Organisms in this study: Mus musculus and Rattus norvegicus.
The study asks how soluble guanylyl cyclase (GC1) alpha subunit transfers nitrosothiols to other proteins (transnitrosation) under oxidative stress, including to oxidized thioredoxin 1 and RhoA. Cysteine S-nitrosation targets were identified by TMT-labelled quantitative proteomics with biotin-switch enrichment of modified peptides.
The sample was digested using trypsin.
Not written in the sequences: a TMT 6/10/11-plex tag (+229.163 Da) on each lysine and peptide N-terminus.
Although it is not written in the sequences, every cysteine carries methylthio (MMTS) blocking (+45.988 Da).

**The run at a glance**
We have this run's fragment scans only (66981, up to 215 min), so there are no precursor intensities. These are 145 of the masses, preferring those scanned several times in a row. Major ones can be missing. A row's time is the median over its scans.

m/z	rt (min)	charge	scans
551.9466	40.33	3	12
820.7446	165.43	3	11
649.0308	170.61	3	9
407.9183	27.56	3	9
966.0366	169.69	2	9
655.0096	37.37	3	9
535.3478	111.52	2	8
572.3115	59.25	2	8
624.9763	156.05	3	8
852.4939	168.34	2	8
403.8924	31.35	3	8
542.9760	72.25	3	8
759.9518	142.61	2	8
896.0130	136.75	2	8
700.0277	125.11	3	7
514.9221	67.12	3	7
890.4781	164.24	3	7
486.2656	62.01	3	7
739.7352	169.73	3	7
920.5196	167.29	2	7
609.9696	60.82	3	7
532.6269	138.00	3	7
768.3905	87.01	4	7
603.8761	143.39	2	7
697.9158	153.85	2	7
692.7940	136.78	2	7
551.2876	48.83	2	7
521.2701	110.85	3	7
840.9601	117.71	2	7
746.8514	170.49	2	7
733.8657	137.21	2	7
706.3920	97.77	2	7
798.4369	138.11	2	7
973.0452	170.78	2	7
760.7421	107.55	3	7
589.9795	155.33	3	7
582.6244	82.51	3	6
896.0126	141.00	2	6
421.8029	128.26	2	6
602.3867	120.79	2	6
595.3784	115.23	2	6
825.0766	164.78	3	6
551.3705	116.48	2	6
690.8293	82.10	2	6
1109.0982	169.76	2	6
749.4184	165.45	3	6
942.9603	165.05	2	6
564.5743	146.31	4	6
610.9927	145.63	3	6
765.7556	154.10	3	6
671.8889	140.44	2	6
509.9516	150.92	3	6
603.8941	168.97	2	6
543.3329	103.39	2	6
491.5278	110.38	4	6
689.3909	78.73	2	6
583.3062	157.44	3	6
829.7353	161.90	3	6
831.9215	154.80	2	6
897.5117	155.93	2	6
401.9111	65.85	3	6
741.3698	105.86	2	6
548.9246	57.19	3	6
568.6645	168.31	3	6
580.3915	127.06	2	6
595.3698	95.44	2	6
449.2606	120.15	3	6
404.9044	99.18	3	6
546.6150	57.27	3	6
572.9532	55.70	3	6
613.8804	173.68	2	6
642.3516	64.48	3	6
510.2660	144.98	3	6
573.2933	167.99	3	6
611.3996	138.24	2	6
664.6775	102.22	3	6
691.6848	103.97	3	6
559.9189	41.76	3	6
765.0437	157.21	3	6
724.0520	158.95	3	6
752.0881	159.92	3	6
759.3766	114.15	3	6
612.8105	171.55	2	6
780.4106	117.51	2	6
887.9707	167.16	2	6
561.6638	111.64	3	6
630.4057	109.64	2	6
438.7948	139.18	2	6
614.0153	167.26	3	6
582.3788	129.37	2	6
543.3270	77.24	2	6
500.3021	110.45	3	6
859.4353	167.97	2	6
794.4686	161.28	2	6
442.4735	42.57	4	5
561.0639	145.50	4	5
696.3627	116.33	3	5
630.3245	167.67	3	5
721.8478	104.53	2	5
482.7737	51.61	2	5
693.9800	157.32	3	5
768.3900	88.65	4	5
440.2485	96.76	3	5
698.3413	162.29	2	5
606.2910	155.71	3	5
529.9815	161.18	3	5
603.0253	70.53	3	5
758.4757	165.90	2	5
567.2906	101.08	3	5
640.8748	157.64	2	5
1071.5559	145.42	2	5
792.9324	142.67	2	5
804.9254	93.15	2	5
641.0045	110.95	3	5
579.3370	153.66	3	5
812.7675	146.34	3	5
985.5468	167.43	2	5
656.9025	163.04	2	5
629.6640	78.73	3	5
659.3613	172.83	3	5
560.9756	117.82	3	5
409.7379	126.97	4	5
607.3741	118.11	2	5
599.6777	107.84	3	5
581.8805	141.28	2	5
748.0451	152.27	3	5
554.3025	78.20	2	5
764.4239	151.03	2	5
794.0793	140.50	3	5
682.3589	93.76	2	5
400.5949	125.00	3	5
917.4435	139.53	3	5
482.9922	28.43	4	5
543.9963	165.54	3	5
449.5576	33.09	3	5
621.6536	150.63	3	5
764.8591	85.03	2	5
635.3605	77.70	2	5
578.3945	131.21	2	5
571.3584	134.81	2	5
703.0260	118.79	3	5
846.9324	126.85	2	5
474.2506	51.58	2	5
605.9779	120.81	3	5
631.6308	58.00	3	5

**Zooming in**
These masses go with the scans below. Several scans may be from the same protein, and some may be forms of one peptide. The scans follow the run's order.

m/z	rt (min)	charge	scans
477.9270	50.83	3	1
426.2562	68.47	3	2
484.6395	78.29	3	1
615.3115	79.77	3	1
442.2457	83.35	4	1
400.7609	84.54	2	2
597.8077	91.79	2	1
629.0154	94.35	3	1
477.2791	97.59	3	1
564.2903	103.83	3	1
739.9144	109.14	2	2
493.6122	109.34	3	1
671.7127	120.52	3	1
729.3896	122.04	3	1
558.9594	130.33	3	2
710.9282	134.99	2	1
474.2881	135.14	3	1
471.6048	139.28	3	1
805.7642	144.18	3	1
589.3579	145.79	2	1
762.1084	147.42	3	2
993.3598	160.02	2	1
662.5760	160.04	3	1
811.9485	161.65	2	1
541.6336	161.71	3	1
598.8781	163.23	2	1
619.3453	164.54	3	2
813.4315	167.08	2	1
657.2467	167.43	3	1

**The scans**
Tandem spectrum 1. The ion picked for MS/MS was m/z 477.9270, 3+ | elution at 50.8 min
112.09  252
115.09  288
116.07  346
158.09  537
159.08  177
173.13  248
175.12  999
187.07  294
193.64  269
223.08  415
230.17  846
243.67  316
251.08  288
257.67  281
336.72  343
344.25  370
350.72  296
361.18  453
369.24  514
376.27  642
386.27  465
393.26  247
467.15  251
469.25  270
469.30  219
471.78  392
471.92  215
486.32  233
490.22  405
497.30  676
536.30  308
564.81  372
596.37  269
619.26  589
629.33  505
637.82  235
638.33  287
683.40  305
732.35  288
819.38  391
Ions assigned: {"175.12": "y1 +R", "361.18": "y3 +GE", "490.22": "y4 +E", "619.26": "y5 +E", "732.35": "y6 +I", "819.38": "y7 +S", "386.27": "b1 +R", "193.64": "b1 2+", "257.67": "b2 2+ +Q", "350.72": "b4 2+ +VS", "471.78": "b6 2+ +IE", "536.30": "b7 2+ +E", "564.81": "b8 2+ +G", "629.33": "b9 2+ +E", "158.09": "y1-NH3", "497.30": "b2-NH3", "596.37": "b3-NH3", "683.40": "b4-NH3", "471.92": "p-H2O 3+", "159.08": "internal EG-CO", "187.07": "internal EG", "112.09": "imm. R-NH3", "230.17": "intact tag"}
Match: RQVSIEEGER [high, 99%]
Protein: Ras-related protein Rab-6A (Rab6a, Q9WVB1, Rattus norvegicus)

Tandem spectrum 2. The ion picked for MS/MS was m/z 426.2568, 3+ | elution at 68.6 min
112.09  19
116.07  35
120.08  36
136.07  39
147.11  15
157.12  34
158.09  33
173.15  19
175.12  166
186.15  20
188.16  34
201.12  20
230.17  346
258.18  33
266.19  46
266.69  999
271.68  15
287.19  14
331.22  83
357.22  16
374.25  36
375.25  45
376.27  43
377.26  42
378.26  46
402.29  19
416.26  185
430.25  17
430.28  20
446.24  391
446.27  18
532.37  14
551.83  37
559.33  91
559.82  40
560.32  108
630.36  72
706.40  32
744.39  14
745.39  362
Ions assigned: {"175.12": "y1 +R", "532.37": "y2 +K", "266.69": "y2 2+", "416.26": "y5 2+ +LAD", "331.22": "b1 +T", "446.24": "b2 +D", "559.33": "b3 +L", "630.36": "b4 +A", "745.39": "b5 +D", "551.83": "b6 2+ +K", "158.09": "y1-NH3", "258.18": "y2-NH3 2+", "112.09": "imm. R-NH3", "230.17": "intact tag"}
Match: TDLADKR [high, 99%]
Protein: Ras-related protein Rab-6A (Rab6a, Q9WVB1, Rattus norvegicus) (or a close relative)

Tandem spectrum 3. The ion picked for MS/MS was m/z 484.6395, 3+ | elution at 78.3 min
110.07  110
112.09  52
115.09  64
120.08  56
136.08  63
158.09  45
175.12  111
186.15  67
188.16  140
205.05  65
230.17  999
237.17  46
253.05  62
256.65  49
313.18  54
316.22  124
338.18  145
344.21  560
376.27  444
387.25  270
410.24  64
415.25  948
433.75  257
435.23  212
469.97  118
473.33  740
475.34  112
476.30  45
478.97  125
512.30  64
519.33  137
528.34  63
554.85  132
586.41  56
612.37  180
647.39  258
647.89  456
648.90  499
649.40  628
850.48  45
Ions assigned: {"376.27": "y1 +K", "473.33": "y2 +P", "237.17": "y2 2+", "586.41": "y3 +L", "519.33": "y7 2+", "554.85": "y8 2+ +A", "344.21": "b1 +N", "415.25": "b2 +A", "512.30": "b3 +P", "433.75": "b6 2+ +PTR", "316.22": "a1", "387.25": "a2", "478.97": "p-NH3 3+", "112.09": "imm. R-NH3", "230.17": "intact tag"}
Match: NAPPTRLPK [high, 99%]
Protein: Peptidylglycine alpha-amidating monooxygenase (Pam, P14925, Rattus norvegicus)

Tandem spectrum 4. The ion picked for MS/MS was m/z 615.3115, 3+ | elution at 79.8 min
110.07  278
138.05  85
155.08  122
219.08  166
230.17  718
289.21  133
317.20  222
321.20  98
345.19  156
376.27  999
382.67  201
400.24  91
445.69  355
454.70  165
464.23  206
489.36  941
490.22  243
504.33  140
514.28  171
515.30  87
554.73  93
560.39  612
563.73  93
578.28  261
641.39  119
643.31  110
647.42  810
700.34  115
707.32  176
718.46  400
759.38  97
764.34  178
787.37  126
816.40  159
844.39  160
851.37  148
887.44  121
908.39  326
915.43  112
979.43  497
Ions assigned: {"376.27": "y1 +K", "489.36": "y2 +L", "560.39": "y3 +A", "647.42": "y4 +S", "718.46": "y5 +A", "317.20": "b1 +S", "464.23": "b2 +M[Oxidation]", "578.28": "b3 +N", "707.32": "b4 +E", "764.34": "b5 +G", "851.37": "b6 +S", "908.39": "b7 +G", "979.43": "b8 +A", "400.24": "b2-CH4SO", "514.28": "b3-CH4SO", "700.34": "b5-CH4SO", "787.37": "b6-CH4SO", "844.39": "b7-CH4SO", "915.43": "b8-CH4SO", "289.21": "a1", "219.08": "internal AM[Oxidation]", "230.17": "intact tag"}
Match: SM[Oxidation]NEGSGAM[Oxidation]ASALK [high, 99%]
Protein: Mannose-6-phosphate isomerase (Mpi, Q68FX1, Rattus norvegicus)

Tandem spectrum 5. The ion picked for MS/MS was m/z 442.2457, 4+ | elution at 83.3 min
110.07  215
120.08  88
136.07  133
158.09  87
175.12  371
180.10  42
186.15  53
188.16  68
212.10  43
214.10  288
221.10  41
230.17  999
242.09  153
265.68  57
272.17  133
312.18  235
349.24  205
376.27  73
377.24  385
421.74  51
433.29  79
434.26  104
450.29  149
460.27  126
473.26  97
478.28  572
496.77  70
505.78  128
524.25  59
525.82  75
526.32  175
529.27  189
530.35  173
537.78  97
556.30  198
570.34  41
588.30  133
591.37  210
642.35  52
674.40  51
Ions assigned: {"175.12": "y1 +R", "312.18": "y2 +H", "473.26": "y5 2+ +KM[Oxidation]E", "537.78": "y6 2+ +E", "588.30": "y7 2+ +T", "377.24": "b1 +F", "478.28": "b2 +T", "591.37": "b3 +L", "158.09": "y1-NH3", "524.25": "y4-CH4SO", "505.78": "y6-CH4SO 2+", "529.27": "y6-NH3 2+", "556.30": "y7-CH4SO 2+", "460.27": "b2-H2O", "674.40": "b4-H2O", "349.24": "a1", "450.29": "a2", "110.07": "imm. H", "120.08": "imm. F", "230.17": "intact tag"}
Match: FTLTEKM[Oxidation]EHR [high, 99%]
Protein: Peptidylglycine alpha-amidating monooxygenase (Pam, P14925, Rattus norvegicus)

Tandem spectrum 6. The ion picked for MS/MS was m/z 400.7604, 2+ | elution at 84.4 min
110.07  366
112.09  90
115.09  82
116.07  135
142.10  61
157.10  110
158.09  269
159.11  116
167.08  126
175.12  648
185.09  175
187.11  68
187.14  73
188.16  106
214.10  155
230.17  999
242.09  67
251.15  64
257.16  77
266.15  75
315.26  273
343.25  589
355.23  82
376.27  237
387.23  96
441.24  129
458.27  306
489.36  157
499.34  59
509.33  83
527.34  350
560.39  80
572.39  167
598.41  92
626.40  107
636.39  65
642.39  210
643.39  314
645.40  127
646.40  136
Ions assigned: -
Match: none found

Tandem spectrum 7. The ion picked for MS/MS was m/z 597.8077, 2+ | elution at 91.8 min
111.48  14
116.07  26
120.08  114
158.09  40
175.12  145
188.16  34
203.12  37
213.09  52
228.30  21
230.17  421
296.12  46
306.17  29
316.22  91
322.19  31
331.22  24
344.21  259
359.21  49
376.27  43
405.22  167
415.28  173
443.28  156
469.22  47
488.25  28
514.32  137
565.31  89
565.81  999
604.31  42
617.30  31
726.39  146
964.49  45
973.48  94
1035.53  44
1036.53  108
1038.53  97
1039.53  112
Ions assigned: {"175.12": "y1 +R", "322.19": "y2 +F", "469.22": "y3 +M[Oxidation]", "344.21": "b1 +N", "443.28": "b2 +V", "514.32": "b3 +A", "726.39": "b5 +PD", "158.09": "y1-NH3", "405.22": "y3-CH4SO", "617.30": "y5-CH4SO", "316.22": "a1", "415.28": "a2", "565.81": "p-CH4SO 2+", "120.08": "imm. F", "230.17": "intact tag"}
Match: NVAPDM[Oxidation]FR [high, 99%]
Protein: Peptidylglycine alpha-amidating monooxygenase (Pam, P14925, Rattus norvegicus)

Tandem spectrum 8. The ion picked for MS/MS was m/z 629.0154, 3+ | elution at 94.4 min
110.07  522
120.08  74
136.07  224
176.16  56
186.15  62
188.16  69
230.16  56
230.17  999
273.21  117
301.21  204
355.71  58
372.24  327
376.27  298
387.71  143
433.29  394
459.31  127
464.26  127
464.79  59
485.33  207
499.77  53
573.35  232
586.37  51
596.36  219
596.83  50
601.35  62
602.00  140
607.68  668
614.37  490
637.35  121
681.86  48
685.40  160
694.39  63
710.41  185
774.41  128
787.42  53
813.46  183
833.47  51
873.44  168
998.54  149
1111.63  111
Ions assigned: {"376.27": "y1 +K", "637.35": "y3 +NM[Oxidation]", "774.41": "y4 +H", "387.71": "y4 2+", "301.21": "b1 +A", "372.24": "b2 +A", "485.33": "b3 +L", "614.37": "b4 +E", "685.40": "b5 +A", "813.46": "b6 +Q", "998.54": "b8 +NA", "1111.63": "b9 +L", "681.86": "b11 2+ +HN", "459.31": "y2-CH4SO", "573.35": "y3-CH4SO", "710.41": "y4-CH4SO", "355.71": "y4-CH4SO 2+", "596.36": "b4-H2O", "273.21": "a1", "586.37": "a4", "607.68": "p-CH4SO 3+", "110.07": "imm. H", "230.17": "intact tag"}
Match: AALEAQNALHNM[Oxidation]K [high, 99%]
Protein: CUGBP Elav-like family member 1 (Celf1, Q4QQT3, Rattus norvegicus)

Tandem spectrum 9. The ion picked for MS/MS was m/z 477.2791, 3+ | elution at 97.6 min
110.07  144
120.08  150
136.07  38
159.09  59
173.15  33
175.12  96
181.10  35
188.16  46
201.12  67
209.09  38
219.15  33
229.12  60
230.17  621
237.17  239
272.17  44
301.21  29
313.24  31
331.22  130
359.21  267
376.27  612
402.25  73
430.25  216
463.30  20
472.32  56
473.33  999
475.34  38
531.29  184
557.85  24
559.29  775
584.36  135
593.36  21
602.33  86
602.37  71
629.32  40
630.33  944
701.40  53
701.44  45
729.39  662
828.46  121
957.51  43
Ions assigned: {"376.27": "y1 +K", "473.33": "y2 +P", "237.17": "y2 2+", "602.37": "y3 +E", "701.44": "y4 +V", "359.21": "b1 +E", "430.25": "b2 +A", "559.29": "b3 +E", "630.33": "b4 +A", "729.39": "b5 +V", "828.46": "b6 +V", "957.51": "b7 +E", "584.36": "y3-H2O", "331.22": "a1", "402.25": "a2", "531.29": "a3", "602.33": "a4", "701.40": "a5", "201.12": "internal VE-CO", "229.12": "internal VE", "230.17": "intact tag"}
Match: EAEAVVEPK [high, 99%]
Protein: Peptidylglycine alpha-amidating monooxygenase (Pam, P14925, Rattus norvegicus)

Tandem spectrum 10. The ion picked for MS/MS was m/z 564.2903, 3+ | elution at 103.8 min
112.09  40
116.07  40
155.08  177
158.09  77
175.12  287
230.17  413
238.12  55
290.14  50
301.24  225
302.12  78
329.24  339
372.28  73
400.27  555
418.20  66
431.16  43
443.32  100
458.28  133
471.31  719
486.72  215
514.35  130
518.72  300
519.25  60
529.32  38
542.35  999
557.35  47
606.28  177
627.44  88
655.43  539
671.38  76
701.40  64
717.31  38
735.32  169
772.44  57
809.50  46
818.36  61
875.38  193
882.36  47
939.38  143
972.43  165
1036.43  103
Ions assigned: {"175.12": "y1 +R", "290.14": "y2 +D", "418.20": "y3 +Q", "606.28": "y5 +ST", "735.32": "y6 +E", "882.36": "y7 +M[Oxidation]", "939.38": "y8 +G", "1036.43": "y9 +P", "518.72": "y9 2+", "329.24": "b1 +V", "400.27": "b2 +A", "471.31": "b3 +A", "542.35": "b4 +A", "655.43": "b5 +L", "809.50": "b7 +PG", "158.09": "y1-NH3", "717.31": "y6-H2O", "818.36": "y7-CH4SO", "875.38": "y8-CH4SO", "972.43": "y9-CH4SO", "486.72": "y9-CH4SO 2+", "301.24": "a1", "372.28": "a2", "443.32": "a3", "514.35": "a4", "627.44": "a5", "155.08": "internal PG", "302.12": "internal PGM[Oxidation]", "431.16": "internal PGM[Oxidation]E", "112.09": "imm. R-NH3", "230.17": "intact tag"}
Match: VAAALPGM[Oxidation]ESTQDR [high, 99%]
Protein: Ras-related protein Rab-6A (Rab6a, Q9WVB1, Rattus norvegicus)

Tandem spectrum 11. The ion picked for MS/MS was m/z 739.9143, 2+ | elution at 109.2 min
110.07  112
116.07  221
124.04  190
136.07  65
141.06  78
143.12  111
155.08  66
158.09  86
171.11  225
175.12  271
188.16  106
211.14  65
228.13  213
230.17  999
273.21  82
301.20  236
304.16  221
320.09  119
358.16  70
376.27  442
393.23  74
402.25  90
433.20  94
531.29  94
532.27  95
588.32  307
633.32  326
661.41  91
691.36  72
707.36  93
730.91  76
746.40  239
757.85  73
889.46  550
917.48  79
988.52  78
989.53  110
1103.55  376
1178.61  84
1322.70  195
Ions assigned: {"376.27": "y1 +K", "661.41": "y4 +VAD", "1178.61": "y9", "301.20": "b1 +A", "402.25": "b2 +T", "531.29": "b3 +E", "588.32": "b4 +G", "917.48": "b7 +MVV", "988.52": "b8 +A", "1103.55": "b9 +D", "273.21": "a1", "730.91": "p-H2O 2+", "230.17": "intact tag"}
Match: ATEGMVVADK [high, 99%]
Protein: Proteasome subunit beta type-7 (Psmb7, Q9JHW0, Rattus norvegicus)

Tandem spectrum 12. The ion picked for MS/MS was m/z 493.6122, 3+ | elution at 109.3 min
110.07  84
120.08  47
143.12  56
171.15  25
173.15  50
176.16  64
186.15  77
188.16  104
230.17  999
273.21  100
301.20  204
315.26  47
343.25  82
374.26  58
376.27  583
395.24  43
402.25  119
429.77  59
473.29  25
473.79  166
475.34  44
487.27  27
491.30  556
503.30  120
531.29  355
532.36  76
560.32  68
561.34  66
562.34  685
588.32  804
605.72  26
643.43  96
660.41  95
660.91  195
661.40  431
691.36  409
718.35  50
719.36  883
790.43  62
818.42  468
The same neutral mass as scan 11, at another charge and at about the same time. Shared peaks include scan 11's b1, b2, b3, b4, y1 and y4.
Ions assigned: {"376.27": "y1 +K", "491.30": "y2 +D", "562.34": "y3 +A", "661.40": "y4 +V", "301.20": "b1 +A", "402.25": "b2 +T", "531.29": "b3 +E", "588.32": "b4 +G", "719.36": "b5 +M", "818.42": "b6 +V", "473.29": "y2-H2O", "273.21": "a1", "374.26": "a2", "503.30": "a3", "560.32": "a4", "691.36": "a5", "790.43": "a6", "230.17": "intact tag"}
Match: ATEGMVVADK [high, 99%]
Protein: Proteasome subunit beta type-7 (Psmb7, Q9JHW0, Rattus norvegicus)

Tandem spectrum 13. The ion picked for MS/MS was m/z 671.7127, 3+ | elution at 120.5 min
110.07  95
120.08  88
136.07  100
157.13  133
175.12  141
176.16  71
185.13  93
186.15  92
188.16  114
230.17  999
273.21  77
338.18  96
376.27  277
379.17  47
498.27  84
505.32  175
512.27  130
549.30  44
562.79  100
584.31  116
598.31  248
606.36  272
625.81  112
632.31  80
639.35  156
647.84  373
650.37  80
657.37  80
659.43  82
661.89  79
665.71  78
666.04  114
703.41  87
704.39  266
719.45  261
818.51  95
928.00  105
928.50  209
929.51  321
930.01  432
Ions assigned: {"376.27": "y1 +K", "505.32": "y2 +E", "606.36": "y3 +T", "719.45": "y4 +L", "818.51": "y5 +V", "379.17": "b1 +C", "512.27": "b5 2+", "562.79": "b6 2+ +T", "598.31": "b7 2+ +A", "647.84": "b8 2+ +V", "704.39": "b9 2+ +L", "665.71": "p-H2O 3+", "666.04": "p-NH3 3+", "230.17": "intact tag"}
Match: CEKGTTAVLTEK [high, 99%]
Protein: Proteasome subunit beta type-7 (Psmb7, Q9JHW0, Rattus norvegicus)

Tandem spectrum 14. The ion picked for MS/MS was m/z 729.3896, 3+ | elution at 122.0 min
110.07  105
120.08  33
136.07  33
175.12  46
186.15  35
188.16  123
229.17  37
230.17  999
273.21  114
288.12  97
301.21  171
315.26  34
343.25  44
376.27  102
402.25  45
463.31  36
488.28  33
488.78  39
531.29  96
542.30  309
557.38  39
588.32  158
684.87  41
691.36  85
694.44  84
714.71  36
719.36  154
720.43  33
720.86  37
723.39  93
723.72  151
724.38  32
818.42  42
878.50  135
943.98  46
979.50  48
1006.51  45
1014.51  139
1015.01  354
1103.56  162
Relative to scan 12, the neutral mass is about 707.33 Da heavier. Recurring here: scan 12's b1, b2, b3, b4, b5, b6 and y1.
Ions assigned: {"376.27": "y1 +K", "463.31": "y2 +S", "542.30": "y5 2+ +KNC", "684.87": "y8 2+ +VAD", "301.21": "b1 +A", "402.25": "b2 +T", "531.29": "b3 +E", "588.32": "b4 +G", "719.36": "b5 +M", "818.42": "b6 +V", "1103.56": "b9 +VAD", "273.21": "a1", "691.36": "a5", "723.39": "p-H2O 3+", "723.72": "p-NH3 3+", "288.12": "internal TEG", "230.17": "intact tag"}
Match: ATEGMVVADKNCSK [high, 99%]
Protein: Proteasome subunit beta type-7 (Psmb7, Q9JHW0, Rattus norvegicus)

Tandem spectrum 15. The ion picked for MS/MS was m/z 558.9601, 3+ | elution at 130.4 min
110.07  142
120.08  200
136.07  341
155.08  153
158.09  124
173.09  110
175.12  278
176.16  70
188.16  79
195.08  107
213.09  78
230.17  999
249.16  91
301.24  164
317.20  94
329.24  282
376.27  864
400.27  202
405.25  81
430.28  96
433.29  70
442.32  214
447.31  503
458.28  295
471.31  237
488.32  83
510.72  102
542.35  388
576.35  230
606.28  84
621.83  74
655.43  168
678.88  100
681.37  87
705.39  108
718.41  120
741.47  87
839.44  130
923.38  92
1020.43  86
Compared with scan 10, this peptide measures about 15.99 Da lighter. Recurring here: scan 10's b1, b2, b3, b4, b5, y1 and y5. Moved by the same mass, divided by the ion's charge: that scan's y8 to 923.38, y9 to 1020.43, y9 2+ to 510.72.
Ions assigned: {"175.12": "y1 +R", "606.28": "y5", "923.38": "y8 +GME", "1020.43": "y9 +P", "510.72": "y9 2+", "329.24": "b1 +V", "400.27": "b2 +A", "471.31": "b3 +A", "542.35": "b4 +A", "655.43": "b5 +L", "158.09": "y1-NH3", "301.24": "a1", "230.17": "intact tag"}
Match: VAAALPGMESTQDR [high, 99%]
Protein: Ras-related protein Rab-6A (Rab6a, Q9WVB1, Rattus norvegicus)

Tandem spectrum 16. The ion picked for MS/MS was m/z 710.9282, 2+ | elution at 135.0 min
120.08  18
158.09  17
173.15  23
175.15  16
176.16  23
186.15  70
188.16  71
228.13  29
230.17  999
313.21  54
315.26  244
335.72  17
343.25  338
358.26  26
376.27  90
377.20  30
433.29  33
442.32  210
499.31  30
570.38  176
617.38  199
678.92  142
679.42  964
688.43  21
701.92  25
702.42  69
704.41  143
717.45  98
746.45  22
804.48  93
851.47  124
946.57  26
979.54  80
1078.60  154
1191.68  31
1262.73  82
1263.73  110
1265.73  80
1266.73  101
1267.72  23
Ions assigned: {"376.27": "y1 +K", "433.29": "y2 +G", "617.38": "y4 +PS", "704.41": "y5 +S", "851.47": "y6 +F", "979.54": "y7 +Q", "1078.60": "y8 +V", "343.25": "b1 +I", "442.32": "b2 +V", "570.38": "b3 +Q", "717.45": "b4 +F", "804.48": "b5 +S", "358.26": "y1-H2O", "315.26": "a1", "701.92": "p-H2O 2+", "702.42": "p-NH3 2+", "228.13": "internal VQ", "120.08": "imm. F", "230.17": "intact tag"}
Match: IVQFSPSGK [high, 99%]
Protein: Peptidylglycine alpha-amidating monooxygenase (Pam, P14925, Rattus norvegicus)

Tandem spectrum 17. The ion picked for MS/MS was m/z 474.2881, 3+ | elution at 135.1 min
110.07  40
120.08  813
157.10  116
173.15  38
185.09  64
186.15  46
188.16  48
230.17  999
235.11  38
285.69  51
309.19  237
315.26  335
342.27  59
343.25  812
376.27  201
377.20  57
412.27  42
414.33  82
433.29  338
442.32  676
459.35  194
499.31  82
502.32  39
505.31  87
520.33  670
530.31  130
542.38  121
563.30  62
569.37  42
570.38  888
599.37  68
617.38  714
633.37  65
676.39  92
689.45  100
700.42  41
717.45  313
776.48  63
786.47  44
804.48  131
Same neutral mass as scan 16, in a different charge state and at about the same time. Recurring here: that scan's b1, b2, b3, b4, b5, y1, y2 and y4.
Ions assigned: {"376.27": "y1 +K", "433.29": "y2 +G", "520.33": "y3 +S", "617.38": "y4 +P", "309.19": "y4 2+", "343.25": "b1 +I", "442.32": "b2 +V", "570.38": "b3 +Q", "717.45": "b4 +F", "804.48": "b5 +S", "502.32": "y3-H2O", "599.37": "y4-H2O", "700.42": "b4-NH3", "786.47": "b5-H2O", "315.26": "a1", "414.33": "a2", "542.38": "a3", "689.45": "a4", "776.48": "a5", "157.10": "internal SP-CO", "185.09": "internal SP", "235.11": "internal FS", "120.08": "imm. F", "230.17": "intact tag"}
Match: IVQFSPSGK [high, 99%]
Protein: Peptidylglycine alpha-amidating monooxygenase (Pam, P14925, Rattus norvegicus)

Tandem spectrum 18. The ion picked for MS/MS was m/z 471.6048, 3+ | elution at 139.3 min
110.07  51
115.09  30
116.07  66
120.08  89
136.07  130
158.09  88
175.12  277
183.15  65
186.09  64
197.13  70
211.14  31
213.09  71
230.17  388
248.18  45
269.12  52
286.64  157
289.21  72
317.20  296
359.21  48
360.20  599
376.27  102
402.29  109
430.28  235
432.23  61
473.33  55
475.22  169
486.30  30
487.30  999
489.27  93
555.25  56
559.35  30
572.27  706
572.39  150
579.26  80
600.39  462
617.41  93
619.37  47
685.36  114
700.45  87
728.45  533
Ions assigned: {"175.12": "y1 +R", "360.20": "y3 +GQ", "475.22": "y4 +D", "572.27": "y5 +P", "286.64": "y5 2+", "685.36": "y6 +L", "317.20": "b1 +S", "430.28": "b2 +L", "487.30": "b3 +G", "600.39": "b4 +L", "728.45": "b5 +Q", "158.09": "y1-NH3", "555.25": "y5-NH3", "289.21": "a1", "402.29": "a2", "572.39": "a4", "700.45": "a5", "183.15": "internal LP-CO", "186.09": "internal GQ", "211.14": "internal LP", "213.09": "internal PD", "230.17": "intact tag"}
Match: SLGLQLPDGQR [high, 99%]
Protein: Phosphoribosylformylglycinamidine synthase (Pfas, Q5SUR0, Mus musculus)

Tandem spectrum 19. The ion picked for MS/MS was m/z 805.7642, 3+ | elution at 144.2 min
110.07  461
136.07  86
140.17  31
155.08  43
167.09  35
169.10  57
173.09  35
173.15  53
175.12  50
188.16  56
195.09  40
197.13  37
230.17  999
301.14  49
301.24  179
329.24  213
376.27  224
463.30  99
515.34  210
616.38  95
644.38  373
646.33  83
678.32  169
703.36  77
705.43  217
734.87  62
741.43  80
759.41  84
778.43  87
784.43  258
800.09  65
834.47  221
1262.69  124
Ions assigned: {"376.27": "y1 +K", "463.30": "y2 +S", "705.43": "y4 +LE", "834.47": "y5 +E", "1262.69": "y9", "329.24": "b1 +V", "515.34": "b3 +VS", "644.38": "b4 +E", "741.43": "b5 +P", "678.32": "b11 2+", "734.87": "b12 2+ +L", "301.24": "a1", "616.38": "a4", "784.43": "p-CH4SO 3+", "800.09": "p-NH3 3+", "167.09": "internal GH-CO", "169.10": "internal PA", "195.09": "internal GH", "110.07": "imm. H", "230.17": "intact tag"}
Match: VVSEPAM[Oxidation]GHSDLLELESK [high, 99%]
Protein: Intraflagellar transport protein 81 homolog (Ift81, P83829, Rattus norvegicus)

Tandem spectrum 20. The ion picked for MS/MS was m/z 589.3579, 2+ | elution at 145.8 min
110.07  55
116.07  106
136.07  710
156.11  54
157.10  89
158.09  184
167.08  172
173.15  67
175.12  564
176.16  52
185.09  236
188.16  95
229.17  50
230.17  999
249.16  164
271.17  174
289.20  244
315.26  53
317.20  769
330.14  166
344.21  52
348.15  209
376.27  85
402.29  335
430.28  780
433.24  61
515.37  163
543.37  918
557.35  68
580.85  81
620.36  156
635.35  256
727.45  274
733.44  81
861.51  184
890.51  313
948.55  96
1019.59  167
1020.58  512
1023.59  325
Ions assigned: {"175.12": "y1 +R", "635.35": "y5", "861.51": "y7 +LI", "317.20": "b1 +S", "430.28": "b2 +L", "543.37": "b3 +I", "727.45": "b5 +PS", "890.51": "b6 +Y", "158.09": "y1-NH3", "271.17": "y2-NH3", "289.20": "a1", "402.29": "a2", "515.37": "a3", "157.10": "internal PS-CO", "167.08": "internal PS-H2O", "185.09": "internal PS", "330.14": "internal PSY-H2O", "348.15": "internal PSY", "136.07": "imm. Y", "230.17": "intact tag"}
Match: SLIPSYIR [high, 99%]
Protein: Ras-related protein Rab-6A (Rab6a, Q9WVB1, Rattus norvegicus) (or a close relative)

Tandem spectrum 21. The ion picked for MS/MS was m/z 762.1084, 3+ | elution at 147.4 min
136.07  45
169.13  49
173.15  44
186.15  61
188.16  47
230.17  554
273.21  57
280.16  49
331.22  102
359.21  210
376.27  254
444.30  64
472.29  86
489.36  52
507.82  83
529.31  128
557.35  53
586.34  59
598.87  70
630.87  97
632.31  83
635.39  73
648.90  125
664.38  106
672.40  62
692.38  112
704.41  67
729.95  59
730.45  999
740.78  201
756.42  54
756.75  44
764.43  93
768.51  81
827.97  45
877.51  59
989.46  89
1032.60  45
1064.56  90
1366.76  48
Ions assigned: {"376.27": "y1 +K", "635.39": "y4 +TSA", "764.43": "y5 +E", "877.51": "y6 +I", "507.82": "b5 2+", "557.35": "b6 2+ +V", "630.87": "b7 2+ +M[Oxidation]", "704.41": "b8 2+ +F", "273.21": "a1", "740.78": "p-CH4SO 3+", "230.17": "intact tag"}
Match: AKELNVM[Oxidation]FIETSAK [high, 99%]
Protein: Ras-related protein Rab-6A (Rab6a, Q9WVB1, Rattus norvegicus)

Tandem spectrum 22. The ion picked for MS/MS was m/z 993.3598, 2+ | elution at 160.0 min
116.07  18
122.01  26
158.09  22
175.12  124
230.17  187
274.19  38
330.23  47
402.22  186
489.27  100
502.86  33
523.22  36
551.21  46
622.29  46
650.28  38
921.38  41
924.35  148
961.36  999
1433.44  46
Ions assigned: {"175.12": "y1 +R", "274.19": "y2 +V", "489.27": "y4 +NT", "402.22": "b2 +GD", "551.21": "b3 +C", "650.28": "b4 +V", "158.09": "y1-NH3", "1433.44": "b11-CH4SO", "523.22": "a3", "622.29": "a4", "961.36": "p-CH4SO 2+", "230.17": "intact tag"}
Match: GDCVECM[Oxidation]ACSDNTVR [fairly high, 90%]
Protein: Mannose-6-phosphate isomerase (Mpi, Q68FX1, Rattus norvegicus)

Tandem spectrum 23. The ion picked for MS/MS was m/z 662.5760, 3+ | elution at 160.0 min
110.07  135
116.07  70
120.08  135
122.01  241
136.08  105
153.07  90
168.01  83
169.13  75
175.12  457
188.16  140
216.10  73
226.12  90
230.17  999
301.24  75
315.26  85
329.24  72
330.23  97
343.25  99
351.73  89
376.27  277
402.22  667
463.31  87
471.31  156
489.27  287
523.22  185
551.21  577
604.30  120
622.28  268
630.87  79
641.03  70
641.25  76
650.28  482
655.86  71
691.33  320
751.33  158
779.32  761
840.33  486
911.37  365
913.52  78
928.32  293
Same neutral mass as scan 22, at another charge and at about the same time. The peaks in common include that scan's b2, b3, b4, y1 and y4.
Ions assigned: {"175.12": "y1 +R", "489.27": "y4 +NTV", "604.30": "y5 +D", "691.33": "y6 +S", "840.33": "y7 +C", "911.37": "y8 +A", "402.22": "b2 +GD", "551.21": "b3 +C", "650.28": "b4 +V", "779.32": "b5 +E", "928.32": "b6 +C", "523.22": "a3", "622.28": "a4", "751.33": "a5", "641.25": "p-CH4SO 3+", "216.10": "internal NT", "230.17": "intact tag"}
Match: GDCVECM[Oxidation]ACSDNTVR [high, 99%]
Protein: Mannose-6-phosphate isomerase (Mpi, Q68FX1, Rattus norvegicus)

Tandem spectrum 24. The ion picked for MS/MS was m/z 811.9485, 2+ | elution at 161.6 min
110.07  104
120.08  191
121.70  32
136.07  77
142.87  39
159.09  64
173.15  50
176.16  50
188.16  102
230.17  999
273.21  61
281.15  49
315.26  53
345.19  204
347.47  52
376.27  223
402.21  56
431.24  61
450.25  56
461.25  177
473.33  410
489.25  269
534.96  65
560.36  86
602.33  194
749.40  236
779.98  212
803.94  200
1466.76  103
Ions assigned: {"376.27": "y1 +K", "473.33": "y2 +P", "560.36": "y3 +S", "345.19": "b1 +D", "402.21": "b2 +G", "489.25": "b3 +S", "602.33": "b4 +L", "749.40": "b5 +F", "461.25": "a3", "120.08": "imm. F", "159.09": "imm. W", "230.17": "intact tag"}
Match: DGSLFWQSPK [high, 99%]
Protein: Ubiquitin-like modifier-activating enzyme 6 (Uba6, Q8C7R4, Mus musculus)

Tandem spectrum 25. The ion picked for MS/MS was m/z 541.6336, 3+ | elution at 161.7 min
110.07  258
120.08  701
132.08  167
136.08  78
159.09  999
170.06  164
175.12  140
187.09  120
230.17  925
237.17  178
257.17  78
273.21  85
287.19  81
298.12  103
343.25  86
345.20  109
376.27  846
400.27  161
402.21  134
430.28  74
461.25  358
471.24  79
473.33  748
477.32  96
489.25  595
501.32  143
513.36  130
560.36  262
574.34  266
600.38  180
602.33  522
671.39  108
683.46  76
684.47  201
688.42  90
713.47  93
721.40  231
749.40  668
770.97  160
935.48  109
Same neutral mass as scan 24, at another charge and at about the same time. The peaks in common include scan 24's b1, b2, b3, b4, b5, y1, y2 and y3.
Ions assigned: {"376.27": "y1 +K", "473.33": "y2 +P", "237.17": "y2 2+", "560.36": "y3 +S", "688.42": "y4 +Q", "345.20": "b1 +D", "402.21": "b2 +G", "489.25": "b3 +S", "602.33": "b4 +L", "749.40": "b5 +F", "935.48": "b6 +W", "671.39": "y4-NH3", "471.24": "b3-H2O", "461.25": "a3", "574.34": "a4", "721.40": "a5", "120.08": "imm. F", "159.09": "imm. W", "230.17": "intact tag"}
Match: DGSLFWQSPK [high, 99%]
Protein: Ubiquitin-like modifier-activating enzyme 6 (Uba6, Q8C7R4, Mus musculus)

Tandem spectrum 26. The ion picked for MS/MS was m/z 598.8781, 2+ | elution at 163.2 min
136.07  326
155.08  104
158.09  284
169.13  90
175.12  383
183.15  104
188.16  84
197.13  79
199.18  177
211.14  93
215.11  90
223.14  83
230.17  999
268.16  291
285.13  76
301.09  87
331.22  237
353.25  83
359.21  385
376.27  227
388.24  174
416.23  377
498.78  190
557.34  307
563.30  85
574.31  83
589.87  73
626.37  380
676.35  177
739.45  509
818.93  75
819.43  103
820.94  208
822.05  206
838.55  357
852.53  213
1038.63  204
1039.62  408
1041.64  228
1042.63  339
Ions assigned: {"175.12": "y1 +R", "838.55": "y8", "359.21": "b1 +E", "416.23": "b2 +G", "626.37": "b4 +PL", "739.45": "b5 +L", "852.53": "b6 +I", "158.09": "y1-NH3", "215.11": "y2-NH3", "331.22": "a1", "388.24": "a2", "589.87": "p-H2O 2+", "268.16": "internal GPL", "230.17": "intact tag"}
Match: EGPLLILGR [high, 99%]
Protein: Peptidylglycine alpha-amidating monooxygenase (Pam, P14925, Rattus norvegicus)

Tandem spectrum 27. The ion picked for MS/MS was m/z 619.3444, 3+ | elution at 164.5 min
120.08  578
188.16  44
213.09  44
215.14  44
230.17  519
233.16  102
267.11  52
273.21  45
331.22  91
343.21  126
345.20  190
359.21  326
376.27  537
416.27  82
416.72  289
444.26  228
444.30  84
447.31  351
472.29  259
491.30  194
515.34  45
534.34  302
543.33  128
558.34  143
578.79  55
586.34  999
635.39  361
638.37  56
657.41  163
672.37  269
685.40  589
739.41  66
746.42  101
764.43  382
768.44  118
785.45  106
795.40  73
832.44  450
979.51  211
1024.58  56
Compared with scan 21, this peptide measures about 428.29 Da lighter. Shared peaks include that scan's y1, y4 and y5.
Ions assigned: {"376.27": "y1 +K", "447.31": "y2 +A", "534.34": "y3 +S", "635.39": "y4 +T", "764.43": "y5 +E", "1024.58": "y7 +FI", "359.21": "b1 +E", "472.29": "b2 +L", "586.34": "b3 +N", "685.40": "b4 +V", "832.44": "b5 +M[Oxidation]", "979.51": "b6 +F", "746.42": "y5-H2O", "768.44": "b5-CH4SO", "331.22": "a1", "444.30": "a2", "558.34": "a3", "657.41": "a4", "120.08": "imm. F", "230.17": "intact tag"}
Match: ELNVM[Oxidation]FIETSAK [high, 99%]
Protein: Ras-related protein Rab-6A (Rab6a, Q9WVB1, Rattus norvegicus)
Likely also present: DVVELTDDTFDK (3+, m/z 618.99): b2 444.26, y2 491.30, b3 543.33, y3 638.37, b4 672.37, y4 739.41, b5 785.45

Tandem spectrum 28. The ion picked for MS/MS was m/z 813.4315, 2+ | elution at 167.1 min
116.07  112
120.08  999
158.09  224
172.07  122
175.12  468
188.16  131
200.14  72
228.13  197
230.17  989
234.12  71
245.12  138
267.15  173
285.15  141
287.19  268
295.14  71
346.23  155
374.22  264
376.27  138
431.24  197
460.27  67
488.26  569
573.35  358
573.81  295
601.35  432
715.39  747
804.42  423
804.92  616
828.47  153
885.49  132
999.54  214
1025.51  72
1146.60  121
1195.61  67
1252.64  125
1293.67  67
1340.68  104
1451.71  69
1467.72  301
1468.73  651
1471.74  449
Ions assigned: {"175.12": "y1 +R", "1025.51": "y9", "1195.61": "y11 +GL", "1252.64": "y12 +G", "287.19": "b1 +G", "374.22": "b2 +S", "431.24": "b3 +G", "488.26": "b4 +G", "601.35": "b5 +L", "715.39": "b6 +N", "828.47": "b7 +L", "885.49": "b8 +G", "999.54": "b9 +N", "1146.60": "b10 +F", "1293.67": "b11 +F", "158.09": "y1-NH3", "245.12": "y2-NH3", "346.23": "a2", "460.27": "a4", "573.35": "a5", "804.42": "p-H2O 2+", "804.92": "p-NH3 2+", "172.07": "internal GN", "200.14": "internal LN-CO", "228.13": "internal LN", "267.15": "internal FF-CO", "285.15": "internal GLN", "295.14": "internal FF", "120.08": "imm. F", "230.17": "intact tag"}
Match: GSGGLNLGNFFASR [high, 99%]
Protein: Peptidylglycine alpha-amidating monooxygenase (Pam, P14925, Rattus norvegicus)

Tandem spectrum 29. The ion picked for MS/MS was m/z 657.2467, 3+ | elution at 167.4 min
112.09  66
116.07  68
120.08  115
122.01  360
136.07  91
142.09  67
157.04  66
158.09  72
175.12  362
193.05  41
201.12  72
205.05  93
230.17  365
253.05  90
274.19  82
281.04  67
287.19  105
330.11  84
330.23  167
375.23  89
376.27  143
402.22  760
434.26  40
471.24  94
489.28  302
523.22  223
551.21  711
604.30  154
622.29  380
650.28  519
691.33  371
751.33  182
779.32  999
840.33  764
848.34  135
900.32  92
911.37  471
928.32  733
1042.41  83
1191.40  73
Against scan 22, the neutral mass is about 15.99 Da lighter. The peaks in common include scan 22's b2, b3, b4, y1, y2 and y4.
Ions assigned: {"175.12": "y1 +R", "274.19": "y2 +V", "375.23": "y3 +T", "489.28": "y4 +N", "604.30": "y5 +D", "691.33": "y6 +S", "840.33": "y7 +C", "911.37": "y8 +A", "1042.41": "y9 +M", "1191.40": "y10 +C", "287.19": "b1 +G", "402.22": "b2 +D", "551.21": "b3 +C", "650.28": "b4 +V", "779.32": "b5 +E", "928.32": "b6 +C", "158.09": "y1-NH3", "523.22": "a3", "622.29": "a4", "751.33": "a5", "900.32": "a6", "201.12": "internal TV", "253.05": "internal CM-CO", "281.04": "internal CM", "112.09": "imm. R-NH3", "230.17": "intact tag"}
Match: GDCVECMACSDNTVR [high, 99%]
Protein: Mannose-6-phosphate isomerase (Mpi, Q68FX1, Rattus norvegicus)

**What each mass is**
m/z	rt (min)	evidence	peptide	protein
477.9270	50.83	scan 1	RQVSIEEGER	Rab6a
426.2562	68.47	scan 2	TDLADKR	Rab6a (or a close relative)
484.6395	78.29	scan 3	NAPPTRLPK	Pam
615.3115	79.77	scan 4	SM[Oxidation]NEGSGAM[Oxidation]ASALK	Mpi
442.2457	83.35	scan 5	FTLTEKM[Oxidation]EHR	Pam
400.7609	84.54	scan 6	unknown	-
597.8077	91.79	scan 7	NVAPDM[Oxidation]FR	Pam
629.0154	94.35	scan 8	AALEAQNALHNM[Oxidation]K	Celf1
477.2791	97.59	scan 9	EAEAVVEPK	Pam
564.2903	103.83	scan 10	VAAALPGM[Oxidation]ESTQDR	Rab6a
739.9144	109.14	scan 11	ATEGMVVADK	Psmb7
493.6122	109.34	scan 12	ATEGMVVADK	Psmb7
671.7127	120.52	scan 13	CEKGTTAVLTEK	Psmb7
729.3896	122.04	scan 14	ATEGMVVADKNCSK	Psmb7
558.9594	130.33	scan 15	VAAALPGMESTQDR	Rab6a
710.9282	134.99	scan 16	IVQFSPSGK	Pam
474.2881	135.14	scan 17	IVQFSPSGK	Pam
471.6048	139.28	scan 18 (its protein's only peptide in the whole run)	SLGLQLPDGQR	Pfas (rests on one peptide)
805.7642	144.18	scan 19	VVSEPAM[Oxidation]GHSDLLELESK	Ift81
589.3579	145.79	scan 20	SLIPSYIR	Rab6a (or a close relative)
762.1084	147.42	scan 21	AKELNVM[Oxidation]FIETSAK	Rab6a
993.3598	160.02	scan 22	GDCVECM[Oxidation]ACSDNTVR	Mpi
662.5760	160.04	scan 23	GDCVECM[Oxidation]ACSDNTVR	Mpi
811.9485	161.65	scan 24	DGSLFWQSPK	Uba6
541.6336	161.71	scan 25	DGSLFWQSPK	Uba6
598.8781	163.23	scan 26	EGPLLILGR	Pam
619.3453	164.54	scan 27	ELNVM[Oxidation]FIETSAK	Rab6a
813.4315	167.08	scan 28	GSGGLNLGNFFASR	Pam
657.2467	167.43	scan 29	GDCVECMACSDNTVR	Mpi

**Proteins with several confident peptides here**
- Scans 1, 2, 10, 15, 20, 21 and 27: 6 peptides of Ras-related protein Rab-6A (Rab6a, Q9WVB1, Rattus norvegicus). These scans cover residues 77-84, 128-143, 145-158 and 170-183 of its 208 residues. 2 of the peptides could also come from a close relative.
- Scans 3, 5, 7, 9, 16, 17, 26 and 28: 7 peptides of Peptidylglycine alpha-amidating monooxygenase (Pam, P14925, Rattus norvegicus). These scans cover residues 144-152, 337-344, 614-622, 659-667, 809-818, 832-840 and 920-933 of its 976 residues.
- Scans 4, 22, 23 and 29: 2 peptides of Mannose-6-phosphate isomerase (Mpi, Q68FX1, Rattus norvegicus). These scans cover residues 182-195 and 281-295 of its 423 residues.
- Scans 11, 12, 13 and 14: 3 peptides of Proteasome subunit beta type-7 (Psmb7, Q9JHW0, Rattus norvegicus). These scans cover residues 63-76 and 247-258 of its 277 residues.